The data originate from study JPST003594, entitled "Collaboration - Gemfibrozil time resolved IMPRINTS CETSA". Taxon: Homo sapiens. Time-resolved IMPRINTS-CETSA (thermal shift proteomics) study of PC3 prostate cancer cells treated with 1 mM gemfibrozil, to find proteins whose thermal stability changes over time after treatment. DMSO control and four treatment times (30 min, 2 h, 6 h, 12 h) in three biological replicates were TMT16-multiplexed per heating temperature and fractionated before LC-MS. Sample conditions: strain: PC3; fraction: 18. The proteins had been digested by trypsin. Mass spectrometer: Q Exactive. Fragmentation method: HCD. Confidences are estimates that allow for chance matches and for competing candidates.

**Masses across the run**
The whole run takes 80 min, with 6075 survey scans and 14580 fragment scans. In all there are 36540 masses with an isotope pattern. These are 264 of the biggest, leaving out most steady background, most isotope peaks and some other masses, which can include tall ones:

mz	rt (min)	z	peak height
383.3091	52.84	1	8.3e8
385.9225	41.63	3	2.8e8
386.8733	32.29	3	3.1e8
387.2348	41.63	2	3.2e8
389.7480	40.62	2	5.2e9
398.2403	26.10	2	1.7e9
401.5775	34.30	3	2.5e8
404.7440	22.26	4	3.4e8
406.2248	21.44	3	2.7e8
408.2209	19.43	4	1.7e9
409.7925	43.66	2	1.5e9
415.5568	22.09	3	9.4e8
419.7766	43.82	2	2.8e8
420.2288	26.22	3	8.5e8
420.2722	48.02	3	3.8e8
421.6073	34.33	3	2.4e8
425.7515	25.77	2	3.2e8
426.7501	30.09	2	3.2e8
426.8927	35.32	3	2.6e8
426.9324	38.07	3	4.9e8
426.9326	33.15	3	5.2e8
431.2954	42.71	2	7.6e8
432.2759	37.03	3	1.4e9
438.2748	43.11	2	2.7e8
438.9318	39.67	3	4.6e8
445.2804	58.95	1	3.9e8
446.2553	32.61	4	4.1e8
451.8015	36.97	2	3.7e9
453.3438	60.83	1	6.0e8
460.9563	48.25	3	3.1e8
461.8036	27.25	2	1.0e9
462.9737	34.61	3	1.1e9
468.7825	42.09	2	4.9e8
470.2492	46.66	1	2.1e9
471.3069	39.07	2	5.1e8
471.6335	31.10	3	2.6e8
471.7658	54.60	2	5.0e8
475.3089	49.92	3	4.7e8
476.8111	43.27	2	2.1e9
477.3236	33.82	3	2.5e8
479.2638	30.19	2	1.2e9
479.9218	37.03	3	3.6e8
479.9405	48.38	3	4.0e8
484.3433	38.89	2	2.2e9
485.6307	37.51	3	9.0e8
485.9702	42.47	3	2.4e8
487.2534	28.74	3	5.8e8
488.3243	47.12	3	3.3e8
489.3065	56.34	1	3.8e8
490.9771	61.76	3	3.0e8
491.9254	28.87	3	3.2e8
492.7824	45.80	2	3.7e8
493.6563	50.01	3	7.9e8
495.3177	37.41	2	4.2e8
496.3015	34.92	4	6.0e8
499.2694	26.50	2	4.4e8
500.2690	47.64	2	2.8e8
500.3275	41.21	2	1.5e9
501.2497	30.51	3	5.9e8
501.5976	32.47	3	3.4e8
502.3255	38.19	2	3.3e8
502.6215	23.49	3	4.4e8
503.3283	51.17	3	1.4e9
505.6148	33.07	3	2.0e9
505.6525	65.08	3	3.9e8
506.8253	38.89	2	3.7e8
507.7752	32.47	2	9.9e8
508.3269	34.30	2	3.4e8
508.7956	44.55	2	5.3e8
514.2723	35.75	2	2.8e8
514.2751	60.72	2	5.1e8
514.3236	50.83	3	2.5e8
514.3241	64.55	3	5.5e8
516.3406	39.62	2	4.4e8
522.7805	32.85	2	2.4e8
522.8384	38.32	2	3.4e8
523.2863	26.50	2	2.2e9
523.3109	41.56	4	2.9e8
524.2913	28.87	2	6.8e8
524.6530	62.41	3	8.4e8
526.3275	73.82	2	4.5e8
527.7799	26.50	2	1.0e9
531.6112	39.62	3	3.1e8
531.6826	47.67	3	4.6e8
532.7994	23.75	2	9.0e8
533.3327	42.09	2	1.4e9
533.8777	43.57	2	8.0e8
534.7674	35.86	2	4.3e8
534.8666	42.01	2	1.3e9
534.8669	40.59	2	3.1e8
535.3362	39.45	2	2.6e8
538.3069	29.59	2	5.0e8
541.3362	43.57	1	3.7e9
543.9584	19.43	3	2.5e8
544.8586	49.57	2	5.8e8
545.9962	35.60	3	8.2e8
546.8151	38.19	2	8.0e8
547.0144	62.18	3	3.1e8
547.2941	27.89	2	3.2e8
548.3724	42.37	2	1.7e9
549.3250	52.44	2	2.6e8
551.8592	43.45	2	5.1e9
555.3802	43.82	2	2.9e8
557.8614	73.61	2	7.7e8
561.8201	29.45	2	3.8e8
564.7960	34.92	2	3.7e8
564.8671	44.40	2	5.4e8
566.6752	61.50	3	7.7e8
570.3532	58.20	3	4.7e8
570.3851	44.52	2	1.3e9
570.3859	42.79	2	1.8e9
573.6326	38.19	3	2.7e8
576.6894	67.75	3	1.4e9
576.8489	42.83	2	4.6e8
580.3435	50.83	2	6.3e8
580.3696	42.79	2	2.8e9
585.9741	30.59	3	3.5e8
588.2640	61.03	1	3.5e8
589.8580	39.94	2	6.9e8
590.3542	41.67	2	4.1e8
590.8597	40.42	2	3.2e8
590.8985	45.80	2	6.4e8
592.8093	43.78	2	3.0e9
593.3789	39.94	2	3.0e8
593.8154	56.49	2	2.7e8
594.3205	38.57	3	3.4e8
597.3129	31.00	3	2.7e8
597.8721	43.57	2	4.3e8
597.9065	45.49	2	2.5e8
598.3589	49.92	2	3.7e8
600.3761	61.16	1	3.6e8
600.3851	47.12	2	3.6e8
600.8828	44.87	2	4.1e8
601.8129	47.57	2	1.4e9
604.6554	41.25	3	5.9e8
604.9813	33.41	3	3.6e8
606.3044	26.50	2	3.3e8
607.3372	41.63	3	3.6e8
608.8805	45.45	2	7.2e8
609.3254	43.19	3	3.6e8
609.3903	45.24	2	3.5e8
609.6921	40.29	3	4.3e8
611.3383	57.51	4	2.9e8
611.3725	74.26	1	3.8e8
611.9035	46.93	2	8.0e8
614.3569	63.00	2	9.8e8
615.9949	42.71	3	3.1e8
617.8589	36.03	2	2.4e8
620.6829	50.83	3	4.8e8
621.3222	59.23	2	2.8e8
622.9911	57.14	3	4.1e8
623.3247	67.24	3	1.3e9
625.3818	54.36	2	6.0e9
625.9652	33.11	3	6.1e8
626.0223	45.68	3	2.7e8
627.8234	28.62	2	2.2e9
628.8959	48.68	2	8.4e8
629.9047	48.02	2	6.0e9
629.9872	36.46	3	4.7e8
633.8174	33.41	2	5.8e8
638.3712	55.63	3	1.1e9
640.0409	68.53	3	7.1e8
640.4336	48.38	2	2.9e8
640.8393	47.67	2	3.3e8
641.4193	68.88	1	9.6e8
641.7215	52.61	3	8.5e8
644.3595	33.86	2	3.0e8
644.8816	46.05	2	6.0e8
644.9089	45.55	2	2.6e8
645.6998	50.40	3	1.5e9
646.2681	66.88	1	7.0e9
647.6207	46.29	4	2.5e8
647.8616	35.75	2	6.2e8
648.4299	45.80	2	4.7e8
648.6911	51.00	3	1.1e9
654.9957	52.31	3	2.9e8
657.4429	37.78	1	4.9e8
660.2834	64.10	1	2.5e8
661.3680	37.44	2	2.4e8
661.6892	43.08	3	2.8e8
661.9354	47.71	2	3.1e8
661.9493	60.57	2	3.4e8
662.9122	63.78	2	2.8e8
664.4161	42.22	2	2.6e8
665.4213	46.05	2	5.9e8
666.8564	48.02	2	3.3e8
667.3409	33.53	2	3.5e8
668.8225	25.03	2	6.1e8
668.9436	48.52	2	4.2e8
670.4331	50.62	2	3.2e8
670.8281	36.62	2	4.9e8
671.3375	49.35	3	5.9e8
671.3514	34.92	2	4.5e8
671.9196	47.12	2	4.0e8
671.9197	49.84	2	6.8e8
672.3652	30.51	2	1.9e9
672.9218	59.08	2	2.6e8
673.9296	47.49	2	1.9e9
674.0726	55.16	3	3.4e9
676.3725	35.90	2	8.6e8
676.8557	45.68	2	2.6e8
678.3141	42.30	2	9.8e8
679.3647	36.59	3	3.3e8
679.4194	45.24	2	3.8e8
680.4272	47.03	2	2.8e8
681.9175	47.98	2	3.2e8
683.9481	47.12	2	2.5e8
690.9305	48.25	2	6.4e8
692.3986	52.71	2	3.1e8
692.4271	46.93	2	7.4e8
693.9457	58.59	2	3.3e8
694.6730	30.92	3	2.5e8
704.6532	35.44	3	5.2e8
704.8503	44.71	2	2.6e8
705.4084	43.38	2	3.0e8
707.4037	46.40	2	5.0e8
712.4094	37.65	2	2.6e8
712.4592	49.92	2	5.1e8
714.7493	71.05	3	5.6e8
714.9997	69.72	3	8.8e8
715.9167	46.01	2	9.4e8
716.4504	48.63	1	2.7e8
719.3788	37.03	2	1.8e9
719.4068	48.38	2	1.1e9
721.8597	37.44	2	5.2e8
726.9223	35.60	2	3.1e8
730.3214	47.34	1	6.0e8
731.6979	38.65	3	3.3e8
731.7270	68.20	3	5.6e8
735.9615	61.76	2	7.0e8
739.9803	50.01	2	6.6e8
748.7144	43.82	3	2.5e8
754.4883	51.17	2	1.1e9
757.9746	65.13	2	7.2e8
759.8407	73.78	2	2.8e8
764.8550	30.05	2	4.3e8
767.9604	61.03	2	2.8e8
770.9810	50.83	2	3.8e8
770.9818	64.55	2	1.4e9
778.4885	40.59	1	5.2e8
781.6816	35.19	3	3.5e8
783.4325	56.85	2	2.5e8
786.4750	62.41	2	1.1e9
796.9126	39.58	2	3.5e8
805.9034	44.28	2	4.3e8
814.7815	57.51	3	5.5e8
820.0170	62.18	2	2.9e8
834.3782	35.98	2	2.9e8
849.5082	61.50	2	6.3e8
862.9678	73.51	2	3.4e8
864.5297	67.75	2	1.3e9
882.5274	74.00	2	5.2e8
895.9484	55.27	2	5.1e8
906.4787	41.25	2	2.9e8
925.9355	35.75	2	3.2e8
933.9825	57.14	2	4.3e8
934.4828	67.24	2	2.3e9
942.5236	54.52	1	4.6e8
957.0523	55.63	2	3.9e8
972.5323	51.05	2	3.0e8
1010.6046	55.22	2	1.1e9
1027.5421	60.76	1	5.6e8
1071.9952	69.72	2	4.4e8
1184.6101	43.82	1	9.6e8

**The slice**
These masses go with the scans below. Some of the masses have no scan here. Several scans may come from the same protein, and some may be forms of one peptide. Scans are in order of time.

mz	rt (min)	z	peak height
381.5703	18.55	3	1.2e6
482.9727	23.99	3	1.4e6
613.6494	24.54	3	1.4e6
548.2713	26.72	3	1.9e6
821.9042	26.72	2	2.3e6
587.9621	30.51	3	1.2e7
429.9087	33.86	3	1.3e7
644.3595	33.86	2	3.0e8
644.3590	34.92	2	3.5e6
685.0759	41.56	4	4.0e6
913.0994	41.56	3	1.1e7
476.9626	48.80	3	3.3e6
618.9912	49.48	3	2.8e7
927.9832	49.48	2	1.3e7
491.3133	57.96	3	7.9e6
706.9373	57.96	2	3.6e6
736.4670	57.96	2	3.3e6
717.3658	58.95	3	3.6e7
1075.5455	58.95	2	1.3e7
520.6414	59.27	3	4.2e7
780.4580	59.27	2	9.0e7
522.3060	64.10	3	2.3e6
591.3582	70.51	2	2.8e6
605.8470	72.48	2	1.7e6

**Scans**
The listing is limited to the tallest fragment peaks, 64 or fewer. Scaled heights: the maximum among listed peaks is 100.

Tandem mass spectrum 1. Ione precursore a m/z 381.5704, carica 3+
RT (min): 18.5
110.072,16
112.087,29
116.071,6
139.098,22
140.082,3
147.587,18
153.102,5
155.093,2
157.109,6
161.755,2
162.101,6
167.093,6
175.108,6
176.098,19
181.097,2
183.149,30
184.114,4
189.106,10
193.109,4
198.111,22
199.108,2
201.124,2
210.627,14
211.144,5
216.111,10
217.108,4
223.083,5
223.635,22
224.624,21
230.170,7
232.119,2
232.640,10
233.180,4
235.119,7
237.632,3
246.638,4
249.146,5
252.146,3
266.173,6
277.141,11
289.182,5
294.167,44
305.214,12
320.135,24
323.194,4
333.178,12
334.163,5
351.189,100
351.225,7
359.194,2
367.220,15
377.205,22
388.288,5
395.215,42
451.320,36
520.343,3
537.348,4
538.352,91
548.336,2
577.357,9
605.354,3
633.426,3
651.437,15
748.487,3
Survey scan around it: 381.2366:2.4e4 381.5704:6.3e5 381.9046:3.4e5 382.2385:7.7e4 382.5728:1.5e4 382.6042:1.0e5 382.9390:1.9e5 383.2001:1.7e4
Annotation: 110.072 -> imm H | 112.087 -> imm R-NH3 | 147.587 -> b(2)++ | 181.097 -> TP-H2O internal | 183.149 -> PL-CO internal | 189.106 -> b(3)-H2O++ | 198.111 -> b(3)++ | 199.108 -> TP internal | 201.124 -> LS internal | 211.144 -> PL internal | 237.632 -> b(4)-H2O++ | 246.638 -> b(4)++ | 266.173 -> a(2) | 277.141 -> b(2)-NH3 | 294.167 -> b(2) | 305.214 -> intact tag | 367.220 -> a(3) | 377.205 -> b(3)-H2O | 395.215 -> b(3) | 451.320 -> y(1) | 520.343 -> y(2)-H2O | 538.352 -> y(2) | 577.357 -> a(5) | 605.354 -> b(5) | 633.426 -> y(3)-H2O | 651.437 -> y(3) | 748.487 -> y(4)
Potential peptides:
1. RHTPLSK[+304.2071], probability 0.95
Source protein: Small ubiquitin-related modifier 3 (SUMO3, P55854) (or a close relative)

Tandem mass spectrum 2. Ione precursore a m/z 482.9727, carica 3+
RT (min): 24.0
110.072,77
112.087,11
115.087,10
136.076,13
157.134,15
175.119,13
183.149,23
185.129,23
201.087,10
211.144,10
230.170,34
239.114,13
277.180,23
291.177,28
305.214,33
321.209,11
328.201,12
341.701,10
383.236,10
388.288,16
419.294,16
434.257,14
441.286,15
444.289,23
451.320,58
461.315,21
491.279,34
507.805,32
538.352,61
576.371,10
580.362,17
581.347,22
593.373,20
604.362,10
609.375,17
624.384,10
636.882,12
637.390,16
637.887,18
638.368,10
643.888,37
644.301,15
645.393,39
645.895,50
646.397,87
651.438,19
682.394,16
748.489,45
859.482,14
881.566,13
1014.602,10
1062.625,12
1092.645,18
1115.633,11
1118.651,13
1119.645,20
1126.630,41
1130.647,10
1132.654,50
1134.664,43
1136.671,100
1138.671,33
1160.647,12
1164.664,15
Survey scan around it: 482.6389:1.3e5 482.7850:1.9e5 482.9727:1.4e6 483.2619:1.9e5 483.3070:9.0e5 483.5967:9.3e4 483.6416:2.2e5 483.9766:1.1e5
Relative to scan 1, this peptide measures about 304.21 Da heavier. The peaks in common include that scan's y(1), y(2), y(3) and y(4).
Annotation: 110.072 -> imm H | 112.087 -> imm R-NH3 | 291.177 -> b(2)-NH3++ | 305.214 -> intact tag | 341.701 -> b(3)-NH3++ | 451.320 -> y(1) | 461.315 -> b(1) | 538.352 -> y(2) | 580.362 -> b(2)-H2O | 581.347 -> b(2)-NH3 | 651.438 -> y(3) | 682.394 -> b(3)-NH3 | 748.489 -> y(4)
Potential peptides:
1. [+304.2071]-RHTPLSK[+304.2071], probability 0.98
Source protein: Small ubiquitin-related modifier 3 (SUMO3, P55854) (or a close relative)

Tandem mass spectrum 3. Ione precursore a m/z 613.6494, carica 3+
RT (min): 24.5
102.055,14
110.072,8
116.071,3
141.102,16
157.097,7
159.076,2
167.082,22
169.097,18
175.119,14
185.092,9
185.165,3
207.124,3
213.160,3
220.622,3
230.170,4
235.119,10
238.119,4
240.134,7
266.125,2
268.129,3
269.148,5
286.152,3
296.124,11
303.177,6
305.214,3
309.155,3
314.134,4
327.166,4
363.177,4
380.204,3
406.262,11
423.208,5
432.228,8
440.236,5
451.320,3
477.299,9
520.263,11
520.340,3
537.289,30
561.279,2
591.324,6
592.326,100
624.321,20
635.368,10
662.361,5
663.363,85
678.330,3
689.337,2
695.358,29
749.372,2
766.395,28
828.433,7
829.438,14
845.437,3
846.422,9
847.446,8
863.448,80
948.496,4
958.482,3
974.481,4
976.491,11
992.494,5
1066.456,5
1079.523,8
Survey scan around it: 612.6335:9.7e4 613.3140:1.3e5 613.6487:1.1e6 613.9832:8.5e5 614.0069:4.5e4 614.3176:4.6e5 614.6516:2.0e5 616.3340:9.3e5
Annotation: 102.055 -> imm E | 110.072 -> imm H | 141.102 -> AP-CO internal | 157.097 -> PS-CO internal | 159.076 -> AS internal | 167.082 -> PS-H2O internal | 169.097 -> AP internal | 175.119 -> y(1) | 185.092 -> PS internal | 207.124 -> PH-CO internal | 220.622 -> y(3)++ | 235.119 -> PH internal | 240.134 -> PAA internal | 266.125 -> HQ internal | 269.148 -> y(4)++ | 286.152 -> y(2)-NH3 | 296.124 -> PSE-H2O internal | 303.177 -> y(2) | 305.214 -> intact tag | 314.134 -> PSE internal | 327.166 -> PAAS internal | 363.177 -> PHQ internal | 406.262 -> b(1) | 423.208 -> y(3)-NH3 | 432.228 -> y(8)++ | 440.236 -> y(3) | 477.299 -> b(2) | 520.263 -> y(4)-NH3 | 537.289 -> y(4) | 561.279 -> PAASPH internal | 592.326 -> b(3) | 624.321 -> y(5) | 635.368 -> a(4) | 663.363 -> b(4) | 678.330 -> y(6)-NH3 | 695.358 -> y(6) | 749.372 -> y(7)-NH3 | 766.395 -> y(7) | 829.438 -> b(6)-H2O | 845.437 -> y(8)-H2O | 846.422 -> y(8)-NH3 | 847.446 -> b(6) | 863.448 -> y(8) | 948.496 -> a(7) | 958.482 -> b(7)-H2O | 974.481 -> y(9)-H2O | 976.491 -> b(7) | 992.494 -> y(9) | 1079.523 -> y(10)
Potential peptides:
1. [+304.2071]-TADAPSEPAASPHQR, probability 0.99
Source protein: Protein FAM171A1 (FAM171A1, Q5VUB5)

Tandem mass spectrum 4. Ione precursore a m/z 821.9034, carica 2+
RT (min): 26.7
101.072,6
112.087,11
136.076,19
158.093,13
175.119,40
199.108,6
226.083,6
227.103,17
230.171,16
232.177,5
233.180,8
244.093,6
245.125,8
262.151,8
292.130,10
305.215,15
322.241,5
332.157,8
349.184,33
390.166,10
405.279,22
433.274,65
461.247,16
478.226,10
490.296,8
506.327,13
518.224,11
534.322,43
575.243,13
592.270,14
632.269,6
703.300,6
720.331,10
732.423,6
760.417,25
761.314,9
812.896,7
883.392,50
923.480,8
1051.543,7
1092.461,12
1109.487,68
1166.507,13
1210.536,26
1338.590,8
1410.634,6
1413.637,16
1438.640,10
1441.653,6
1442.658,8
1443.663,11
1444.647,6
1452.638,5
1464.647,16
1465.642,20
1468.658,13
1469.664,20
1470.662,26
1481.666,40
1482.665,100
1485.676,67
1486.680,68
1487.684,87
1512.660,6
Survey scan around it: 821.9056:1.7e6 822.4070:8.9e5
Annotation: 101.072 -> imm Q | 112.087 -> imm R-NH3 | 136.076 -> imm Y | 158.093 -> y(1)-NH3 | 175.119 -> y(1) | 199.108 -> TP internal | 226.083 -> NE-H2O internal | 227.103 -> PE internal | 244.093 -> NE internal | 245.125 -> y(2)-NH3 | 262.151 -> y(2) | 292.130 -> YQ internal | 305.215 -> intact tag | 332.157 -> y(3)-NH3 | 349.184 -> y(3) | 390.166 -> PEY internal | 405.279 -> a(1) | 433.274 -> b(1) | 478.226 -> y(4) | 506.327 -> a(2) | 518.224 -> PEYQ internal | 534.322 -> b(2) | 575.243 -> y(5)-NH3 | 592.270 -> y(5) | 632.269 -> PEYQN internal | 703.300 -> y(6)-NH3 | 720.331 -> y(6) | 732.423 -> a(4) | 760.417 -> b(4) | 761.314 -> PEYQNE internal | 812.896 -> precursor-H2O++ | 883.392 -> y(7) | 923.480 -> b(5) | 1051.543 -> b(6) | 1092.461 -> y(9)-NH3 | 1109.487 -> y(9) | 1210.536 -> y(10)
Potential peptides:
1. [+304.2071]-QTPEYQNESSR, probability 0.99
Source protein: Lysosomal acid phosphatase (ACP2, P11117)

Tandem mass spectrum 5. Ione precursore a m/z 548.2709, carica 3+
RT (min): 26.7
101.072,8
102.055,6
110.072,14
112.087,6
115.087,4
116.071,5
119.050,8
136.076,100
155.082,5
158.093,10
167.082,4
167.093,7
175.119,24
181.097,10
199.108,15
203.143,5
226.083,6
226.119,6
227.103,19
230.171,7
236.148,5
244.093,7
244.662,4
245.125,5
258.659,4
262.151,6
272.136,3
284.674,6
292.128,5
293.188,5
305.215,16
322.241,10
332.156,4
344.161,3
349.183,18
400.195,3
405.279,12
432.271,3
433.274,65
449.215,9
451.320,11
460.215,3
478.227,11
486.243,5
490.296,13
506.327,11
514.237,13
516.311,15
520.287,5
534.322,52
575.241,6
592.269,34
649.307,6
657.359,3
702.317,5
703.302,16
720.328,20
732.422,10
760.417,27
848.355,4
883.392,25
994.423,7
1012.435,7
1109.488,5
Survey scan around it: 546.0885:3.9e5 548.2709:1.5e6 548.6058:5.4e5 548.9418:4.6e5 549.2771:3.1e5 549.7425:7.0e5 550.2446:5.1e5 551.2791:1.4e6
Same neutral mass as scan 4, in a different charge state and at about the same time. Shared peaks include that scan's y(1), y(2), y(3), y(4), y(5), y(6), y(7) and y(9).
Annotation: 101.072 -> imm Q | 102.055 -> imm E | 112.087 -> imm R-NH3 | 136.076 -> imm Y | 158.093 -> y(1)-NH3 | 175.119 -> y(1) | 181.097 -> TP-H2O internal | 199.108 -> TP internal | 226.083 -> NE-H2O internal | 227.103 -> PE internal | 244.093 -> NE internal | 245.125 -> y(2)-NH3 | 262.151 -> y(2) | 292.128 -> YQ internal | 305.215 -> intact tag | 332.156 -> y(3)-NH3 | 349.183 -> y(3) | 405.279 -> a(1) | 433.274 -> b(1) | 460.215 -> y(4)-H2O | 478.227 -> y(4) | 506.327 -> a(2) | 516.311 -> b(2)-H2O | 534.322 -> b(2) | 575.241 -> y(5)-NH3 | 592.269 -> y(5) | 702.317 -> y(6)-H2O | 703.302 -> y(6)-NH3 | 720.328 -> y(6) | 732.422 -> a(4) | 760.417 -> b(4) | 883.392 -> y(7) | 994.423 -> y(8)-H2O | 1012.435 -> y(8) | 1109.488 -> y(9)
Potential peptides:
1. [+304.2071]-QTPEYQNESSR, probability 0.99
Source protein: Lysosomal acid phosphatase (ACP2, P11117)

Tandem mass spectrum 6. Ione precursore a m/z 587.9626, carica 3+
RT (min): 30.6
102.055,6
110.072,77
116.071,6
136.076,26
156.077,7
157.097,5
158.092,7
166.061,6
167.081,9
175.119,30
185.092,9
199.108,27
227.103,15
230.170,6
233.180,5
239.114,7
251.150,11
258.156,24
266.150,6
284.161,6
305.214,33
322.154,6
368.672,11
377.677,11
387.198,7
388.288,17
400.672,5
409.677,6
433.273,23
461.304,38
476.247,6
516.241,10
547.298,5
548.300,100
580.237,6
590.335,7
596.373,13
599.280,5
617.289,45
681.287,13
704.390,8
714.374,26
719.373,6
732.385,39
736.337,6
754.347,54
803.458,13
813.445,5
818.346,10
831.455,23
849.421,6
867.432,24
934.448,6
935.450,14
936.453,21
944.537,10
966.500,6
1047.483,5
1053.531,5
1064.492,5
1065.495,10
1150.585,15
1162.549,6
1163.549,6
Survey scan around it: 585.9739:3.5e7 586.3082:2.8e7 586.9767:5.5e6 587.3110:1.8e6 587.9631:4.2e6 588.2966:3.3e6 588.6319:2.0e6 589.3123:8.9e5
Annotation: 102.055 -> imm E | 110.072 -> imm H | 158.092 -> y(1)-NH3 | 175.119 -> y(1) | 258.156 -> y(2)-CH4SO | 266.150 -> PSV-H2O internal | 284.161 -> PSV internal | 305.214 -> intact tag | 322.154 -> y(2) | 377.677 -> y(6)-CH4SO++ | 387.198 -> y(3)-CH4SO | 400.672 -> y(6)-H2O++ | 409.677 -> y(6)++ | 433.273 -> b(1) | 516.241 -> y(4)-CH4SO | 548.300 -> b(2) | 580.237 -> y(4) | 599.280 -> y(10)-NH3++ | 617.289 -> y(5)-CH4SO | 681.287 -> y(5) | 704.390 -> a(4) | 714.374 -> b(4)-H2O | 732.385 -> b(4) | 754.347 -> y(6)-CH4SO | 803.458 -> a(5) | 813.445 -> b(5)-H2O | 818.346 -> y(6) | 831.455 -> b(5) | 867.432 -> y(7)-CH4SO | 944.537 -> b(6) | 966.500 -> y(8)-CH4SO | 1053.531 -> y(9)-CH4SO | 1150.585 -> y(10)-CH4SO
Potential peptides:
1. [+304.2071]-QDPSVLHTEEM[+15.9949]R, probability 0.99
Source protein: Putative protein FAM10A5 (ST13P5, Q8NFI4) (or a close relative)

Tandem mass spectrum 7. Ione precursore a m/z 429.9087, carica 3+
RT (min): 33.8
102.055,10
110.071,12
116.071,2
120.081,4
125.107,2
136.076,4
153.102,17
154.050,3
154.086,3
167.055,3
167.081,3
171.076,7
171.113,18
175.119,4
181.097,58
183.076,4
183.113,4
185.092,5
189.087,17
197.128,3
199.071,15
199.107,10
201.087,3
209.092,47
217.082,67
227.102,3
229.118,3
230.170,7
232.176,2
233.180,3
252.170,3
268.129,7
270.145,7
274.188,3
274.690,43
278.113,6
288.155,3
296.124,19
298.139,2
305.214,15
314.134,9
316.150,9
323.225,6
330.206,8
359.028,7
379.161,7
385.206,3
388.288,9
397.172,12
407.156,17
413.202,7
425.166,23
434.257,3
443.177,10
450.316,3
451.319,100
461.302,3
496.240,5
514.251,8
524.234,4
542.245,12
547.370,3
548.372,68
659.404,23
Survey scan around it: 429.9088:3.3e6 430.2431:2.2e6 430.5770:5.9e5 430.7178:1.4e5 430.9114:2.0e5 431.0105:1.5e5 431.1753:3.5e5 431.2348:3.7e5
Annotation: 102.055 -> a(1) | 167.081 -> PS-H2O internal | 185.092 -> PS internal | 189.087 -> SE-CO internal | 197.128 -> VP internal | 199.071 -> SE-H2O internal | 199.107 -> a(2) | 209.092 -> b(2)-H2O | 217.082 -> SE internal | 227.102 -> b(2) | 229.118 -> EV internal | 274.690 -> y(2)++ | 296.124 -> b(3)-H2O | 298.139 -> SEV-H2O internal | 305.214 -> intact tag | 314.134 -> b(3) | 316.150 -> SEV internal | 413.202 -> PSEV internal | 425.166 -> b(4)-H2O | 443.177 -> b(4) | 451.319 -> y(1) | 514.251 -> a(5) | 524.234 -> b(5)-H2O | 542.245 -> b(5) | 548.372 -> y(2)
Potential peptides:
1. EPSEVPTPK[+304.2071], probability 0.99
Source protein: High mobility group protein HMG-I/HMG-Y (HMGA1, P17096)

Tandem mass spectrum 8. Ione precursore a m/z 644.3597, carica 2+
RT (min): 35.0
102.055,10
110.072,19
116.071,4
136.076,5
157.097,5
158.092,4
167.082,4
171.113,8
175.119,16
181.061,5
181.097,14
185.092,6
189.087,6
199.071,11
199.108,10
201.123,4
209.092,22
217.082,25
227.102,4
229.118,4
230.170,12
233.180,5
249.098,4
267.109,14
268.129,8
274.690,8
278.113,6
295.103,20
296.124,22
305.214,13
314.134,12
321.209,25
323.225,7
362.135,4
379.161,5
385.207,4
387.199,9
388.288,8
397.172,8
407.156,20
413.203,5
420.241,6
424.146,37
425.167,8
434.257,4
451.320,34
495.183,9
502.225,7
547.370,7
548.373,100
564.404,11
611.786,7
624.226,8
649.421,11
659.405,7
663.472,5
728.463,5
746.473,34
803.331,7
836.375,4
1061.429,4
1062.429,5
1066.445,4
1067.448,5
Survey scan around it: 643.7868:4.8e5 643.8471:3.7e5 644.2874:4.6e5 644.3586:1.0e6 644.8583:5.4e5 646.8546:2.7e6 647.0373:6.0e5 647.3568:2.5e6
Same neutral mass as scan 7, in a different charge state. Recurring here: that scan's b(2), b(3), y(1) and y(2).
Annotation: 102.055 -> a(1) | 199.108 -> a(2) | 209.092 -> b(2)-H2O | 227.102 -> b(2) | 296.124 -> b(3)-H2O | 305.214 -> intact tag | 314.134 -> b(3) | 413.203 -> PSEV internal | 425.167 -> b(4)-H2O | 451.320 -> y(1) | 548.373 -> y(2) | 649.421 -> y(3) | 728.463 -> y(4)-H2O | 746.473 -> y(4)
Potential peptides:
1. EPSEVPTPK[+304.2071], probability 0.99
Source protein: High mobility group protein HMG-I/HMG-Y (HMGA1, P17096)

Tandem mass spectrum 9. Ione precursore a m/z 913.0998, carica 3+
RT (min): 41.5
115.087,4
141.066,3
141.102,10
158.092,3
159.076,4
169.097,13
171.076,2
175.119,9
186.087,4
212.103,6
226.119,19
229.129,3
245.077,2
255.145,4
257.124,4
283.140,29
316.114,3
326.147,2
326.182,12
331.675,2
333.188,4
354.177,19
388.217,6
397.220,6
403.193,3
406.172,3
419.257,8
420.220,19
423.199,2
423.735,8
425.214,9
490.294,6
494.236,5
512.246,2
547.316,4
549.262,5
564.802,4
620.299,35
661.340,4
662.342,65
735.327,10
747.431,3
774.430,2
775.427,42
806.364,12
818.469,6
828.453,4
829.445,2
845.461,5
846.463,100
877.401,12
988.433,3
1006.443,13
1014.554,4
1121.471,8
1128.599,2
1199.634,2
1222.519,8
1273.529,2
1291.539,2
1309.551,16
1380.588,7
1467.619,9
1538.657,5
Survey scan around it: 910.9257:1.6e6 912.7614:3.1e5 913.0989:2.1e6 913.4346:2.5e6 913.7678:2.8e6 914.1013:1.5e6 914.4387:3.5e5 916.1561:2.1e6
Annotation: 141.066 -> AS-H2O internal | 141.102 -> AP-CO internal | 158.092 -> y(1)-NH3 | 159.076 -> AS internal | 169.097 -> AP internal | 175.119 -> y(1) | 186.087 -> AGG internal | 226.119 -> PAG internal | 245.077 -> DE internal | 257.124 -> AGGA internal | 283.140 -> PAGG internal | 316.114 -> DEA internal | 333.188 -> y(3) | 354.177 -> PAGGA internal | 403.193 -> y(4)-NH3 | 419.257 -> b(1) | 420.220 -> y(4) | 425.214 -> PAGGAA internal | 490.294 -> b(2) | 547.316 -> b(3) | 549.262 -> y(5) | 620.299 -> y(6) | 662.342 -> b(4) | 735.327 -> y(7) | 747.431 -> a(5) | 775.427 -> b(5) | 806.364 -> y(8) | 818.469 -> a(6) | 828.453 -> b(6)-H2O | 829.445 -> b(6)-NH3 | 846.463 -> b(6) | 877.401 -> y(9) | 988.433 -> y(10)-H2O | 1006.443 -> y(10) | 1014.554 -> b(8) | 1121.471 -> y(11) | 1128.599 -> b(10) | 1199.634 -> b(11) | 1222.519 -> y(12) | 1291.539 -> y(13)-H2O | 1309.551 -> y(13) | 1380.588 -> y(14) | 1467.619 -> y(15) | 1538.657 -> y(16)
Potential peptides:
1. [+304.2071]-NAGDLAPAGGAASASTDEAADAESGTR, probability 0.99
Source protein: CDKN2A-interacting protein (CDKN2AIP, Q9NXV6)

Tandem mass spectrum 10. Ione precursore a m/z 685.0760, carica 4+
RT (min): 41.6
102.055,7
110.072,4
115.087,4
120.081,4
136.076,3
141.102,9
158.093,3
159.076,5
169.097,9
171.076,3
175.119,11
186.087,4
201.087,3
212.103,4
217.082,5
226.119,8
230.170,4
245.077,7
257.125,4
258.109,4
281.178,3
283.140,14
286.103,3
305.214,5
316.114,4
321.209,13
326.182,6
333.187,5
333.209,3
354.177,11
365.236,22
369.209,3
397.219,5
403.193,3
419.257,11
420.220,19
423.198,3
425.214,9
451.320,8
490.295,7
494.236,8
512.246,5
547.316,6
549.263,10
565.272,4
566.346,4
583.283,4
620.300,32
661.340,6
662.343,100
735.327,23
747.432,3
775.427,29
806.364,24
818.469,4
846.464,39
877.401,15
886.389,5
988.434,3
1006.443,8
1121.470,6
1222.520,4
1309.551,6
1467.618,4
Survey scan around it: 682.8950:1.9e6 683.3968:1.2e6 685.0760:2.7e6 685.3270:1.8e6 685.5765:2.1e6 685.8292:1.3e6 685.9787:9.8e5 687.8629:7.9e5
Same neutral mass as scan 9, at another charge and at about the same time. Shared peaks include scan 9's y(7), y(8), y(9), y(10), y(11), y(12), y(13) and y(15).
Annotation: 102.055 -> imm E | 141.102 -> AP-CO internal | 158.093 -> y(1)-NH3 | 159.076 -> AS internal | 169.097 -> AP internal | 175.119 -> y(1) | 186.087 -> AGG internal | 201.087 -> EA internal | 217.082 -> TD internal | 226.119 -> PAG internal | 245.077 -> DE internal | 257.125 -> AGGA internal | 258.109 -> AAD internal | 283.140 -> PAGG internal | 305.214 -> intact tag | 316.114 -> DEA internal | 333.187 -> y(3) | 354.177 -> PAGGA internal | 403.193 -> y(4)-NH3 | 419.257 -> b(1) | 420.220 -> y(4) | 425.214 -> PAGGAA internal | 490.295 -> b(2) | 547.316 -> b(3) | 549.263 -> y(5) | 620.300 -> y(6) | 662.343 -> b(4) | 735.327 -> y(7) | 747.432 -> a(5) | 775.427 -> b(5) | 806.364 -> y(8) | 818.469 -> a(6) | 846.464 -> b(6) | 877.401 -> y(9) | 988.434 -> y(10)-H2O | 1006.443 -> y(10) | 1121.470 -> y(11) | 1222.520 -> y(12) | 1309.551 -> y(13) | 1467.618 -> y(15)
Potential peptides:
1. [+304.2071]-NAGDLAPAGGAASASTDEAADAESGTR, probability 0.99
Source protein: CDKN2A-interacting protein (CDKN2AIP, Q9NXV6)

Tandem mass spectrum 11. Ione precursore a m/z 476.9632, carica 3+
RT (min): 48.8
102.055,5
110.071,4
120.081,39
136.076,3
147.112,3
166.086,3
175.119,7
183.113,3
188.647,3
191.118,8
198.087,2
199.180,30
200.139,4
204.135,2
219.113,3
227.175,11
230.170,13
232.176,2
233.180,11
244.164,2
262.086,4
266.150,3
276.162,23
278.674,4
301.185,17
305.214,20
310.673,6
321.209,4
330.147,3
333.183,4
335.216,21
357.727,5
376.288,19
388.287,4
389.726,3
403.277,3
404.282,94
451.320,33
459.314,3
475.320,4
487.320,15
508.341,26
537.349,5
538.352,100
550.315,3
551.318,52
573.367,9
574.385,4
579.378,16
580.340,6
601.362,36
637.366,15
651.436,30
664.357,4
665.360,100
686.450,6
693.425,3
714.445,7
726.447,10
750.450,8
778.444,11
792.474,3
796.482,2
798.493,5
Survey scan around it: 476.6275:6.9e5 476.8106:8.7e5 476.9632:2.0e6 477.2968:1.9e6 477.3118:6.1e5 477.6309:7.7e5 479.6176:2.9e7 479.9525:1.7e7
Annotation: 199.180 -> LI-CO internal | 227.175 -> LI internal | 262.086 -> M[+15.9949]N internal | 305.214 -> intact tag | 376.288 -> a(1) | 404.282 -> b(1) | 451.320 -> y(1) | 487.320 -> b(2)-CH4SO | 538.352 -> y(2) | 551.318 -> b(2) | 601.362 -> b(3)-CH4SO | 637.366 -> a(3) | 651.436 -> y(3) | 665.360 -> b(3) | 714.445 -> b(4)-CH4SO | 750.450 -> a(4) | 778.444 -> b(4)
Potential peptides:
1. [+304.2071]-VM[+15.9949]NLISK[+304.2071], probability 0.99
Source protein: Putative protein FAM10A5 (ST13P5, Q8NFI4) (or a close relative)

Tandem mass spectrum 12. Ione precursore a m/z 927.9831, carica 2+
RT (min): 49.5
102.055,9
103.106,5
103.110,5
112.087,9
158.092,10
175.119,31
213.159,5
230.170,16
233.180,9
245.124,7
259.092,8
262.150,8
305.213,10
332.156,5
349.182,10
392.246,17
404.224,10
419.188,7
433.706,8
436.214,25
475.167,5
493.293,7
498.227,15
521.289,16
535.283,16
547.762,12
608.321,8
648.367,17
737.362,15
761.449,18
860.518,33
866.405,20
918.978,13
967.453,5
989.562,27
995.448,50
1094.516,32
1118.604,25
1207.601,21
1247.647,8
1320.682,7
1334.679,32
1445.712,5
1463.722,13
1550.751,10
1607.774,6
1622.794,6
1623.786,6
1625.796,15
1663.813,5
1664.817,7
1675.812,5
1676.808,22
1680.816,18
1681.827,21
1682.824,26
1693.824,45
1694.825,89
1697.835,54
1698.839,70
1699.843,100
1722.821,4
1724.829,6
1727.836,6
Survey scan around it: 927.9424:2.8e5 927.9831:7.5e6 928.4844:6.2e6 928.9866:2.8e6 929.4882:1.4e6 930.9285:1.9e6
Annotation: 102.055 -> imm E | 112.087 -> imm R-NH3 | 158.092 -> y(1)-NH3 | 175.119 -> y(1) | 213.159 -> VL internal | 245.124 -> y(2)-NH3 | 259.092 -> EE internal | 262.150 -> y(2) | 305.213 -> intact tag | 332.156 -> y(3)-NH3 | 349.182 -> y(3) | 392.246 -> b(1) | 419.188 -> y(4)-NH3 | 436.214 -> y(4) | 475.167 -> ESEE internal | 493.293 -> a(2) | 521.289 -> b(2) | 535.283 -> y(5) | 608.321 -> b(3) | 648.367 -> y(6) | 737.362 -> b(4) | 761.449 -> y(7) | 860.518 -> y(8) | 866.405 -> b(5) | 918.978 -> precursor-H2O++ | 967.453 -> a(6) | 989.562 -> y(9) | 995.448 -> b(6) | 1094.516 -> b(7) | 1118.604 -> y(10) | 1207.601 -> b(8) | 1247.647 -> y(11) | 1320.682 -> b(9) | 1334.679 -> y(12) | 1445.712 -> y(13)-H2O | 1463.722 -> y(13)
Potential peptides:
1. [+304.2071]-SESEEEVLLVSSSR, probability 0.99
Source protein: Diphosphoinositol polyphosphate phosphohydrolase 1 (NUDT3, O95989)

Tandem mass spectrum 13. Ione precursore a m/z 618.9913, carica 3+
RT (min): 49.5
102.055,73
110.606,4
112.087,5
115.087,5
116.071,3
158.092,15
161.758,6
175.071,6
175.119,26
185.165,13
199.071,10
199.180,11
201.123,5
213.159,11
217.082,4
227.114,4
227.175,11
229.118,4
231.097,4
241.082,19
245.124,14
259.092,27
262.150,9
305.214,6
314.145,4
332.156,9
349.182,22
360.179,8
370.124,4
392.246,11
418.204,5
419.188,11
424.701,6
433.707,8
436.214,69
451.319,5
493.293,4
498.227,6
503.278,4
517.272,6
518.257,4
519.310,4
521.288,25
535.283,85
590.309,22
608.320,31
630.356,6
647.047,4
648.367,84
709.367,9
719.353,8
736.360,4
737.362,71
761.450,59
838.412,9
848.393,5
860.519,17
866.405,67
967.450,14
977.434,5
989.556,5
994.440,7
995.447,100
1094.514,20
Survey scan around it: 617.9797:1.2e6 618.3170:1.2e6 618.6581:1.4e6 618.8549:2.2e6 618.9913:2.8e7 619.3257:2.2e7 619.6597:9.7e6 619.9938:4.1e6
The same neutral mass as scan 12, at another charge and at about the same time. Recurring here: that scan's y(2), y(3), y(4), y(5), y(6), y(7), y(8) and y(9).
Annotation: 102.055 -> imm E | 112.087 -> imm R-NH3 | 158.092 -> y(1)-NH3 | 175.071 -> SS internal | 175.119 -> y(1) | 185.165 -> VL-CO internal | 199.071 -> ES-H2O internal | 199.180 -> LL-CO internal | 201.123 -> EV-CO internal | 213.159 -> VL internal | 217.082 -> ES internal | 227.175 -> LL internal | 229.118 -> EV internal | 231.097 -> EE-CO internal | 241.082 -> EE-H2O internal | 245.124 -> y(2)-NH3 | 259.092 -> EE internal | 262.150 -> y(2) | 305.214 -> intact tag | 332.156 -> y(3)-NH3 | 349.182 -> y(3) | 392.246 -> b(1) | 418.204 -> y(4)-H2O | 419.188 -> y(4)-NH3 | 436.214 -> y(4) | 493.293 -> a(2) | 503.278 -> b(2)-H2O | 517.272 -> y(5)-H2O | 518.257 -> y(5)-NH3 | 521.288 -> b(2) | 535.283 -> y(5) | 590.309 -> b(3)-H2O | 608.320 -> b(3) | 630.356 -> y(6)-H2O | 648.367 -> y(6) | 709.367 -> a(4) | 719.353 -> b(4)-H2O | 737.362 -> b(4) | 761.450 -> y(7) | 838.412 -> a(5) | 848.393 -> b(5)-H2O | 860.519 -> y(8) | 866.405 -> b(5) | 967.450 -> a(6) | 977.434 -> b(6)-H2O | 989.556 -> y(9) | 995.447 -> b(6) | 1094.514 -> b(7)
Potential peptides:
1. [+304.2071]-SESEEEVLLVSSSR, probability 0.99
Source protein: Diphosphoinositol polyphosphate phosphohydrolase 1 (NUDT3, O95989)

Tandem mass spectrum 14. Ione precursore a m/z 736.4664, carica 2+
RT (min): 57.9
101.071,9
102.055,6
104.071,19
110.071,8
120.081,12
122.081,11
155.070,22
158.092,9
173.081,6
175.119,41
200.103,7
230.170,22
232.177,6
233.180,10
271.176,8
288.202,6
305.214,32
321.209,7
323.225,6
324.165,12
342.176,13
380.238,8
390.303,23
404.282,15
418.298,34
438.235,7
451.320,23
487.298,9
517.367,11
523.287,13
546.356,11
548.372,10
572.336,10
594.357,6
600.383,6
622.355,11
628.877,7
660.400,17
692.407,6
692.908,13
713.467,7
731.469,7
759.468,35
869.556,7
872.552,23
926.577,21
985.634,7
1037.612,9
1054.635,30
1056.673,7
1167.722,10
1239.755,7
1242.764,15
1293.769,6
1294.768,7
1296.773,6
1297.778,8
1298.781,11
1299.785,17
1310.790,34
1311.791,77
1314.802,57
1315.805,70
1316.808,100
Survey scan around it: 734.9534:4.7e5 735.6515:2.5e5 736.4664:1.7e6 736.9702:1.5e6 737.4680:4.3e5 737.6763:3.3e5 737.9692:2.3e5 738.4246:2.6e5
Annotation: 101.071 -> imm Q | 158.092 -> y(1)-NH3 | 175.119 -> y(1) | 271.176 -> y(2)-NH3 | 288.202 -> y(2) | 305.214 -> intact tag | 342.176 -> QGGV internal | 390.303 -> a(1) | 418.298 -> b(1) | 487.298 -> y(4) | 546.356 -> b(2) | 600.383 -> y(5) | 660.400 -> b(4) | 713.467 -> y(6) | 731.469 -> a(5) | 759.468 -> b(5) | 869.556 -> y(8) | 872.552 -> b(6) | 926.577 -> y(9) | 985.634 -> b(7) | 1037.612 -> y(10)-NH3 | 1054.635 -> y(10) | 1056.673 -> b(8)
Potential peptides:
1. [+304.2071]-LQGGVLLAQIR, probability 0.99
Source protein: Lysosomal acid phosphatase (ACP2, P11117)

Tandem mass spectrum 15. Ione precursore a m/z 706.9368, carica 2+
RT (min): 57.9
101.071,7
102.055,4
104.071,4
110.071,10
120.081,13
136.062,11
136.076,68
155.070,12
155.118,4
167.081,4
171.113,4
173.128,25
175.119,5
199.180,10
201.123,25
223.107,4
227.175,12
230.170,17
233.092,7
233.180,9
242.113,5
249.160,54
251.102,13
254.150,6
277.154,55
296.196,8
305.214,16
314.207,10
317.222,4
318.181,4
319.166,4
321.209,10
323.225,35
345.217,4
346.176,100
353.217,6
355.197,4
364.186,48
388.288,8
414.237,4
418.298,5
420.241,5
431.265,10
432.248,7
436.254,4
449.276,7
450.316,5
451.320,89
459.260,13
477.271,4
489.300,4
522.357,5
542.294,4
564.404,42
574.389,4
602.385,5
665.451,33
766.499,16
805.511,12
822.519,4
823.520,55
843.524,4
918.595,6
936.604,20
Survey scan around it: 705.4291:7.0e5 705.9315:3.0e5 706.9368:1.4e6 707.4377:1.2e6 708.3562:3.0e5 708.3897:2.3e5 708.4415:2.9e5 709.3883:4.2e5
Annotation: 136.076 -> imm Y | 171.113 -> LG internal | 173.128 -> SI-CO internal | 199.180 -> IL-CO internal | 201.123 -> SI internal | 223.107 -> YS-CO internal | 227.175 -> IL internal | 233.092 -> YS-H2O internal | 249.160 -> a(2) | 251.102 -> YS internal | 277.154 -> b(2) | 296.196 -> SIL-H2O internal | 305.214 -> intact tag | 314.207 -> SIL internal | 346.176 -> b(3)-H2O | 364.186 -> b(3) | 449.276 -> a(4) | 451.320 -> y(1) | 459.260 -> b(4)-H2O | 477.271 -> b(4) | 564.404 -> y(2) | 665.451 -> y(3) | 766.499 -> y(4) | 805.511 -> y(5)-H2O | 823.520 -> y(5) | 918.595 -> y(6)-H2O | 936.604 -> y(6)
Potential peptides:
1. LYSILGTTLK[+304.2071], probability 0.99
Source protein: WD repeat-containing protein 1 (WDR1, O75083)

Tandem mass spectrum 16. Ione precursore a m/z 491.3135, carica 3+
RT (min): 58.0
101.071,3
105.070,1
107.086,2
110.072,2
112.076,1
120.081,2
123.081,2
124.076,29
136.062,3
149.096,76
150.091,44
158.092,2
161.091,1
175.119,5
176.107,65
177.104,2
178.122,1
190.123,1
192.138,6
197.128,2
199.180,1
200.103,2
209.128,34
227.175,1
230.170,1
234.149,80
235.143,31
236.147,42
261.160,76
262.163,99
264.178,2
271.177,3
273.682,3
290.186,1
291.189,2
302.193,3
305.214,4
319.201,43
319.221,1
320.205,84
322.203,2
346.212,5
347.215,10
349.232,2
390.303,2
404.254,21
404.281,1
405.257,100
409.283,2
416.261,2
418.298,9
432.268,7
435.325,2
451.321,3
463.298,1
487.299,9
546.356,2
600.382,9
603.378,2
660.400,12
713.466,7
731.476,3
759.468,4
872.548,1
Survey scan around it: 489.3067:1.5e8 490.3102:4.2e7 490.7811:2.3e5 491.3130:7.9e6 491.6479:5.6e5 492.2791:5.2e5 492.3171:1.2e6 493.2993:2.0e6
Same neutral mass as scan 14, at another charge and at about the same time. The peaks in common include that scan's b(2), b(4), b(5), b(6), y(1), y(4), y(5) and y(6).
Annotation: 101.071 -> imm Q | 158.092 -> y(1)-NH3 | 175.119 -> y(1) | 271.177 -> y(2)-NH3 | 305.214 -> intact tag | 390.303 -> a(1) | 416.261 -> y(3) | 418.298 -> b(1) | 487.299 -> y(4) | 546.356 -> b(2) | 600.382 -> y(5) | 603.378 -> b(3) | 660.400 -> b(4) | 713.466 -> y(6) | 731.476 -> a(5) | 759.468 -> b(5) | 872.548 -> b(6)
Potential peptides:
1. [+304.2071]-LQGGVLLAQIR, probability 0.90
Source protein: Lysosomal acid phosphatase (ACP2, P11117)

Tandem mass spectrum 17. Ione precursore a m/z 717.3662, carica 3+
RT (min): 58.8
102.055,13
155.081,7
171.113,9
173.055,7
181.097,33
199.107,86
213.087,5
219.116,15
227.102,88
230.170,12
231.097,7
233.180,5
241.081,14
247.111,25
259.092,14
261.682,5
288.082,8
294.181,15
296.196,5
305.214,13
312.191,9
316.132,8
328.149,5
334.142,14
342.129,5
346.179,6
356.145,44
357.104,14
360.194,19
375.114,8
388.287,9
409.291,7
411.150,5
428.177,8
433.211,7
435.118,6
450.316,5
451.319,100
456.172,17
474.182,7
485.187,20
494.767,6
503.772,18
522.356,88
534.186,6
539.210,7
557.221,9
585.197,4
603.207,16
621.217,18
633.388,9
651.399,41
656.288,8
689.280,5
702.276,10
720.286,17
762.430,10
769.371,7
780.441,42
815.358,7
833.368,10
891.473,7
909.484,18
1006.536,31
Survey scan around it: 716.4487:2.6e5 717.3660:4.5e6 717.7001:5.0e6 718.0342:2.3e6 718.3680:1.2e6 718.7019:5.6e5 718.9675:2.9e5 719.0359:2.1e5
Annotation: 102.055 -> imm E | 171.113 -> PT-CO internal | 173.055 -> b(2) | 181.097 -> PT-H2O internal | 199.107 -> PT internal | 219.116 -> VM[+15.9949]-CO internal | 227.102 -> PE internal | 231.097 -> EE-CO internal | 241.081 -> EE-H2O internal | 247.111 -> VM[+15.9949] internal | 259.092 -> EE internal | 261.682 -> y(2)++ | 288.082 -> b(3) | 294.181 -> LPT-H2O internal | 305.214 -> intact tag | 312.191 -> LPT internal | 316.132 -> SVM[+15.9949]-H2O internal | 334.142 -> SVM[+15.9949] internal | 346.179 -> VM[+15.9949]V internal | 356.145 -> PEE internal | 357.104 -> b(4)-H2O | 360.194 -> M[+15.9949]VL internal | 375.114 -> b(4) | 433.211 -> SVM[+15.9949]V internal | 451.319 -> y(1) | 456.172 -> b(5)-H2O | 474.182 -> b(5) | 485.187 -> PEEE internal | 494.767 -> y(6)-H2O++ | 503.772 -> y(6)++ | 522.356 -> y(2) | 557.221 -> b(6)-CH4SO | 603.207 -> b(6)-H2O | 621.217 -> b(6) | 633.388 -> y(3)-H2O | 651.399 -> y(3) | 656.288 -> b(7)-CH4SO | 702.276 -> b(7)-H2O | 720.286 -> b(7) | 762.430 -> y(4)-H2O | 769.371 -> b(8)-CH4SO | 780.441 -> y(4) | 815.358 -> b(8)-H2O | 833.368 -> b(8) | 891.473 -> y(5)-H2O | 909.484 -> y(5) | 1006.536 -> y(6)
Potential peptides:
1. DGDSVM[+15.9949]VLPTIPEEEAK[+304.2071], probability 0.99
Source protein: Peroxiredoxin-6 (PRDX6, P30041)

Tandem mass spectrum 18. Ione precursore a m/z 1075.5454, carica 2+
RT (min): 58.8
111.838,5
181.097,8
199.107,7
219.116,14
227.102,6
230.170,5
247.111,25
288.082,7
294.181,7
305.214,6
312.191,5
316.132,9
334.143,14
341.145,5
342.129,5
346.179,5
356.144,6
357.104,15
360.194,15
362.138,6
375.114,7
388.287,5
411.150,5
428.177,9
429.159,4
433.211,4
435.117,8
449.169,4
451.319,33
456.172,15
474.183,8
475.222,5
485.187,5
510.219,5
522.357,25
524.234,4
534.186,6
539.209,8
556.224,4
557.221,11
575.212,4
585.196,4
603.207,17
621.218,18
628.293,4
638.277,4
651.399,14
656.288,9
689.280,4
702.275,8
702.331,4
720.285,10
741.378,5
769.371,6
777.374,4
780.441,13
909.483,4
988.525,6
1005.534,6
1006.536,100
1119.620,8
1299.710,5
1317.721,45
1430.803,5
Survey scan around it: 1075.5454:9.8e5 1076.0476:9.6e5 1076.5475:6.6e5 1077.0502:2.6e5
The same neutral mass as scan 17, in a different charge state and at about the same time. Shared peaks include that scan's b(6), b(7), y(1), y(2), y(3), y(4), y(5) and y(6).
Annotation: 181.097 -> PT-H2O internal | 199.107 -> PT internal | 219.116 -> VM[+15.9949]-CO internal | 227.102 -> PE internal | 247.111 -> VM[+15.9949] internal | 288.082 -> b(3) | 294.181 -> LPT-H2O internal | 305.214 -> intact tag | 312.191 -> LPT internal | 316.132 -> SVM[+15.9949]-H2O internal | 334.143 -> SVM[+15.9949] internal | 346.179 -> VM[+15.9949]V internal | 356.144 -> PEE internal | 357.104 -> b(4)-H2O | 360.194 -> M[+15.9949]VL internal | 375.114 -> b(4) | 433.211 -> SVM[+15.9949]V internal | 449.169 -> DSVM[+15.9949] internal | 451.319 -> y(1) | 456.172 -> b(5)-H2O | 474.183 -> b(5) | 485.187 -> PEEE internal | 522.357 -> y(2) | 556.224 -> PEEEA internal | 557.221 -> b(6)-CH4SO | 603.207 -> b(6)-H2O | 621.218 -> b(6) | 651.399 -> y(3) | 656.288 -> b(7)-CH4SO | 702.275 -> b(7)-H2O | 720.285 -> b(7) | 769.371 -> b(8)-CH4SO | 780.441 -> y(4) | 909.483 -> y(5) | 988.525 -> y(6)-H2O | 1006.536 -> y(6) | 1119.620 -> y(7) | 1299.710 -> y(9)-H2O | 1317.721 -> y(9) | 1430.803 -> y(10)
Potential peptides:
1. DGDSVM[+15.9949]VLPTIPEEEAK[+304.2071], probability 0.99
Source protein: Peroxiredoxin-6 (PRDX6, P30041)

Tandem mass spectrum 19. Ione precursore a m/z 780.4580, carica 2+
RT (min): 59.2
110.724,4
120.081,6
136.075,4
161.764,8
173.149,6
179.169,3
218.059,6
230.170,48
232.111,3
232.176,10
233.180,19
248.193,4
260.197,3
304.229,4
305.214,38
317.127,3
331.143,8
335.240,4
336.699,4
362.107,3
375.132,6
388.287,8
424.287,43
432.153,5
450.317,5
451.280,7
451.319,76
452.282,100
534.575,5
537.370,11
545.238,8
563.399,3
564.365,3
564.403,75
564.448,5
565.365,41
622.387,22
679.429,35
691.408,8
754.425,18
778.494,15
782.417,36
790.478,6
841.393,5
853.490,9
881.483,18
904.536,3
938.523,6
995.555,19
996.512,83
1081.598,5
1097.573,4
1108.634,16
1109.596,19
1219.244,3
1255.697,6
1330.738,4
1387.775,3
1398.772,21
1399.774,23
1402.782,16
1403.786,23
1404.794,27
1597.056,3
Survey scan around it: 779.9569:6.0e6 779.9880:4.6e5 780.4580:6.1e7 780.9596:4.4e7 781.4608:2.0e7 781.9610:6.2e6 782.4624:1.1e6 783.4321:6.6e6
Annotation: 120.081 -> imm F | 218.059 -> GC[+57.0215] internal | 305.214 -> intact tag | 317.127 -> GC[+57.0215]V internal | 331.143 -> LGC[+57.0215] internal | 375.132 -> C[+57.0215]VD internal | 424.287 -> a(1) | 432.153 -> GC[+57.0215]VD internal | 451.319 -> y(1) | 452.282 -> b(1) | 537.370 -> a(2) | 564.403 -> y(2) | 565.365 -> b(2) | 622.387 -> b(3) | 679.429 -> y(3) | 754.425 -> a(4) | 778.494 -> y(4) | 782.417 -> b(4) | 853.490 -> a(5) | 881.483 -> b(5) | 938.523 -> y(5) | 995.555 -> y(6) | 996.512 -> b(6) | 1081.598 -> a(7) | 1108.634 -> y(7) | 1109.596 -> b(7)
Potential peptides:
1. [+304.2071]-FLGC[+57.0215]VDIK[+304.2071], probability 0.99
Source protein: 26S proteasome non-ATPase regulatory subunit 13 (PSMD13, Q9UNM6)

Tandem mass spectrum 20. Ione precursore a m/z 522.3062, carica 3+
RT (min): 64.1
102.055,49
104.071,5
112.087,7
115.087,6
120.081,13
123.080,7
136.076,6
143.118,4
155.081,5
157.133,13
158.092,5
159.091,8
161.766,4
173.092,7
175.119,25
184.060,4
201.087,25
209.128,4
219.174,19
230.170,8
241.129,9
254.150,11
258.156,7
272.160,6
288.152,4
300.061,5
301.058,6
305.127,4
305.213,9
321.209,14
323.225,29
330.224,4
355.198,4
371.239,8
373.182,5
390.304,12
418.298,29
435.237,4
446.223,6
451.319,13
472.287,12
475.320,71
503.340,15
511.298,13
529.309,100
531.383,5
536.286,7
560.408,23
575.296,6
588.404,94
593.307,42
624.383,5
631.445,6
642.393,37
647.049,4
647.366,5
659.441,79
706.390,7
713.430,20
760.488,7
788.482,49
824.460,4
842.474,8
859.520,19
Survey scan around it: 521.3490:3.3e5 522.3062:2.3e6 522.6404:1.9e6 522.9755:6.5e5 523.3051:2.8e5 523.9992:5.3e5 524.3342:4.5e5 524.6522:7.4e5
Annotation: 102.055 -> imm E | 112.087 -> imm R-NH3 | 158.092 -> y(1)-NH3 | 173.092 -> AE-CO internal | 175.119 -> y(1) | 201.087 -> AE internal | 254.150 -> LGT-H2O internal | 258.156 -> y(2)-CH4SO | 272.160 -> LGT internal | 288.152 -> y(5)-H2O++ | 305.127 -> y(2)-NH3 | 305.213 -> intact tag | 371.239 -> y(3)-CH4SO | 390.304 -> a(1) | 418.298 -> b(1) | 435.237 -> y(3) | 472.287 -> y(4)-CH4SO | 475.320 -> b(2) | 529.309 -> y(5)-CH4SO | 536.286 -> y(4) | 560.408 -> a(3) | 575.296 -> y(5)-H2O | 588.404 -> b(3) | 593.307 -> y(5) | 631.445 -> a(4) | 642.393 -> y(6)-CH4SO | 659.441 -> b(4) | 706.390 -> y(6) | 713.430 -> y(7)-CH4SO | 760.488 -> a(5) | 788.482 -> b(5) | 842.474 -> y(8)-CH4SO | 859.520 -> b(6)
Potential peptides:
1. [+304.2071]-IGLAEALGTLM[+15.9949]R, probability 0.99
Source protein: D-3-phosphoglycerate dehydrogenase (PHGDH, O43175)

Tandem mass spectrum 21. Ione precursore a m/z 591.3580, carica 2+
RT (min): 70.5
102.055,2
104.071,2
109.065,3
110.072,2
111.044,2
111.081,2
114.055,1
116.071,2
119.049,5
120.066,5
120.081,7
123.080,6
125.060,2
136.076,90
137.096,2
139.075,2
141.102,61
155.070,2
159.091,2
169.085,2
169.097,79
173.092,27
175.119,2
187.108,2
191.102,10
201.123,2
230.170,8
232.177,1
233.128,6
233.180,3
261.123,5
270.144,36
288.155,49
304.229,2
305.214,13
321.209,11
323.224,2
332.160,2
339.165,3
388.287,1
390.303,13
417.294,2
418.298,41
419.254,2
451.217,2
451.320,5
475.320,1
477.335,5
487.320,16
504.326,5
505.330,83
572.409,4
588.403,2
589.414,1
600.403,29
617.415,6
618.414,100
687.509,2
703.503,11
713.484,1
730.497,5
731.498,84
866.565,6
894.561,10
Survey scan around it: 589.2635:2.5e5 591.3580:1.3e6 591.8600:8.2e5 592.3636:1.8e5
Annotation: 102.055 -> y(1)-H2O | 120.066 -> y(1) | 136.076 -> imm Y | 141.102 -> PA-CO internal | 169.097 -> PA internal | 173.092 -> y(2)-H2O | 191.102 -> y(2) | 201.123 -> SI internal | 233.128 -> YP-CO internal | 261.123 -> YP internal | 270.144 -> y(3)-H2O | 288.155 -> y(3) | 305.214 -> intact tag | 332.160 -> YPA internal | 390.303 -> a(1) | 418.298 -> b(1) | 451.217 -> y(4) | 477.335 -> a(2) | 487.320 -> b(2)-H2O | 505.330 -> b(2) | 600.403 -> b(3)-H2O | 618.414 -> b(3) | 703.503 -> a(4) | 713.484 -> b(4)-H2O | 731.498 -> b(4) | 866.565 -> a(5) | 894.561 -> b(5)
Potential peptides:
1. [+304.2071]-LSILYPAT, probability 0.99
Source protein: Peroxiredoxin-6 (PRDX6, P30041)

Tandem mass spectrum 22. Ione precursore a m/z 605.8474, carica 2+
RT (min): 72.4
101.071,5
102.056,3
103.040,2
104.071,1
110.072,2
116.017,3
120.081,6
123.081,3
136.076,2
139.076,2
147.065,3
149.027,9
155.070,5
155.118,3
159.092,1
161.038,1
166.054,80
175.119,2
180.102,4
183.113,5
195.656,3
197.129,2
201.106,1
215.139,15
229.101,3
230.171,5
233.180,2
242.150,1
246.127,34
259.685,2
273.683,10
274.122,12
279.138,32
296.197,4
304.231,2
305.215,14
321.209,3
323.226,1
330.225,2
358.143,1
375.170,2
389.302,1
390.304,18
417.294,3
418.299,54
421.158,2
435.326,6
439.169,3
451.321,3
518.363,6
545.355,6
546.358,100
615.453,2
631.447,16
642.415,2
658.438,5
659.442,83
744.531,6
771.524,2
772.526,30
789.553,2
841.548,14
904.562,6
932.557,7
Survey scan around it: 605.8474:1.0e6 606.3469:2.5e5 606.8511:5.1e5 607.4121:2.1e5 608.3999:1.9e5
Annotation: 101.071 -> imm Q | 102.056 -> y(1)-CH4SO | 166.054 -> y(1) | 215.139 -> y(2)-CH4SO | 242.150 -> QL internal | 246.127 -> LC[+57.0215]-CO internal | 274.122 -> LC[+57.0215] internal | 279.138 -> y(2) | 305.215 -> intact tag | 375.170 -> y(3)-CH4SO | 390.304 -> a(1) | 418.299 -> b(1) | 421.158 -> y(3)-H2O | 439.169 -> y(3) | 518.363 -> a(2) | 546.358 -> b(2) | 631.447 -> a(3) | 642.415 -> b(3)-NH3 | 659.442 -> b(3) | 744.531 -> a(4) | 772.526 -> b(4) | 904.562 -> a(5) | 932.557 -> b(5)
Potential peptides:
1. [+304.2071]-IQLLC[+57.0215]LM[+15.9949], probability 0.99
Source protein: 26S proteasome non-ATPase regulatory subunit 13 (PSMD13, Q9UNM6)

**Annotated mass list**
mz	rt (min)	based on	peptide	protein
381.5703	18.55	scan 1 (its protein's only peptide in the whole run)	RHTPLSK[+304.2071]	SUMO3 (or a close relative) (rests on one peptide)
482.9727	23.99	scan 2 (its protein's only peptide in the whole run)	[+304.2071]-RHTPLSK[+304.2071]	SUMO3 (or a close relative) (rests on one peptide)
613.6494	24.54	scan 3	[+304.2071]-TADAPSEPAASPHQR	FAM171A1
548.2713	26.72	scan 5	[+304.2071]-QTPEYQNESSR	ACP2
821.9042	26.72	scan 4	[+304.2071]-QTPEYQNESSR	ACP2
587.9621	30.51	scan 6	[+304.2071]-QDPSVLHTEEM[+15.9949]R	ST13P5 (or a close relative)
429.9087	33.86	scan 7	EPSEVPTPK[+304.2071]	HMGA1
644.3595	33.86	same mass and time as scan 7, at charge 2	EPSEVPTPK[+304.2071]	HMGA1
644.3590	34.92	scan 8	EPSEVPTPK[+304.2071]	HMGA1
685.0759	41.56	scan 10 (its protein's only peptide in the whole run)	[+304.2071]-NAGDLAPAGGAASASTDEAADAESGTR	CDKN2AIP (rests on one peptide)
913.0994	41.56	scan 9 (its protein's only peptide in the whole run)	[+304.2071]-NAGDLAPAGGAASASTDEAADAESGTR	CDKN2AIP (rests on one peptide)
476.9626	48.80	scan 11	[+304.2071]-VM[+15.9949]NLISK[+304.2071]	ST13P5 (or a close relative)
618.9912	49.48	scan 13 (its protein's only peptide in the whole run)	[+304.2071]-SESEEEVLLVSSSR	NUDT3 (rests on one peptide)
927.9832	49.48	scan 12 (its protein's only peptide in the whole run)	[+304.2071]-SESEEEVLLVSSSR	NUDT3 (rests on one peptide)
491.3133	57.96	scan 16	[+304.2071]-LQGGVLLAQIR	ACP2
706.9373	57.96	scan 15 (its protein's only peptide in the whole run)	LYSILGTTLK[+304.2071]	WDR1 (rests on one peptide)
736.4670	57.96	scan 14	[+304.2071]-LQGGVLLAQIR	ACP2
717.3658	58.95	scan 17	DGDSVM[+15.9949]VLPTIPEEEAK[+304.2071]	PRDX6
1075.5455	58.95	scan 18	DGDSVM[+15.9949]VLPTIPEEEAK[+304.2071]	PRDX6
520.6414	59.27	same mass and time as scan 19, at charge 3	[+304.2071]-FLGC[+57.0215]VDIK[+304.2071]	PSMD13
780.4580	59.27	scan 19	[+304.2071]-FLGC[+57.0215]VDIK[+304.2071]	PSMD13
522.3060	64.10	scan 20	[+304.2071]-IGLAEALGTLM[+15.9949]R	PHGDH
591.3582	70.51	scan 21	[+304.2071]-LSILYPAT	PRDX6
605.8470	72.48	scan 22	[+304.2071]-IQLLC[+57.0215]LM[+15.9949]	PSMD13

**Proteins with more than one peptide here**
- Scans 4, 5, 14 and 16: 2 peptides of Lysosomal acid phosphatase (ACP2, P11117). These scans cover residues 171-181 and 255-265 of its 423 residues.
- Scans 6 and 11: 2 peptides of Putative protein FAM10A5 (ST13P5, Q8NFI4). These scans cover residues 18-29 and 354-360 of its 369 residues. Each could also come from a close relative.
- Scans 17, 18 and 21: 2 peptides of Peroxiredoxin-6 (PRDX6, P30041). These scans cover residues 145-152 and 183-199 of its 224 residues.
- Scans 19 and 22: 2 peptides of 26S proteasome non-ATPase regulatory subunit 13 (PSMD13, Q9UNM6). These scans cover residues 179-186 and 272-278 of its 376 residues.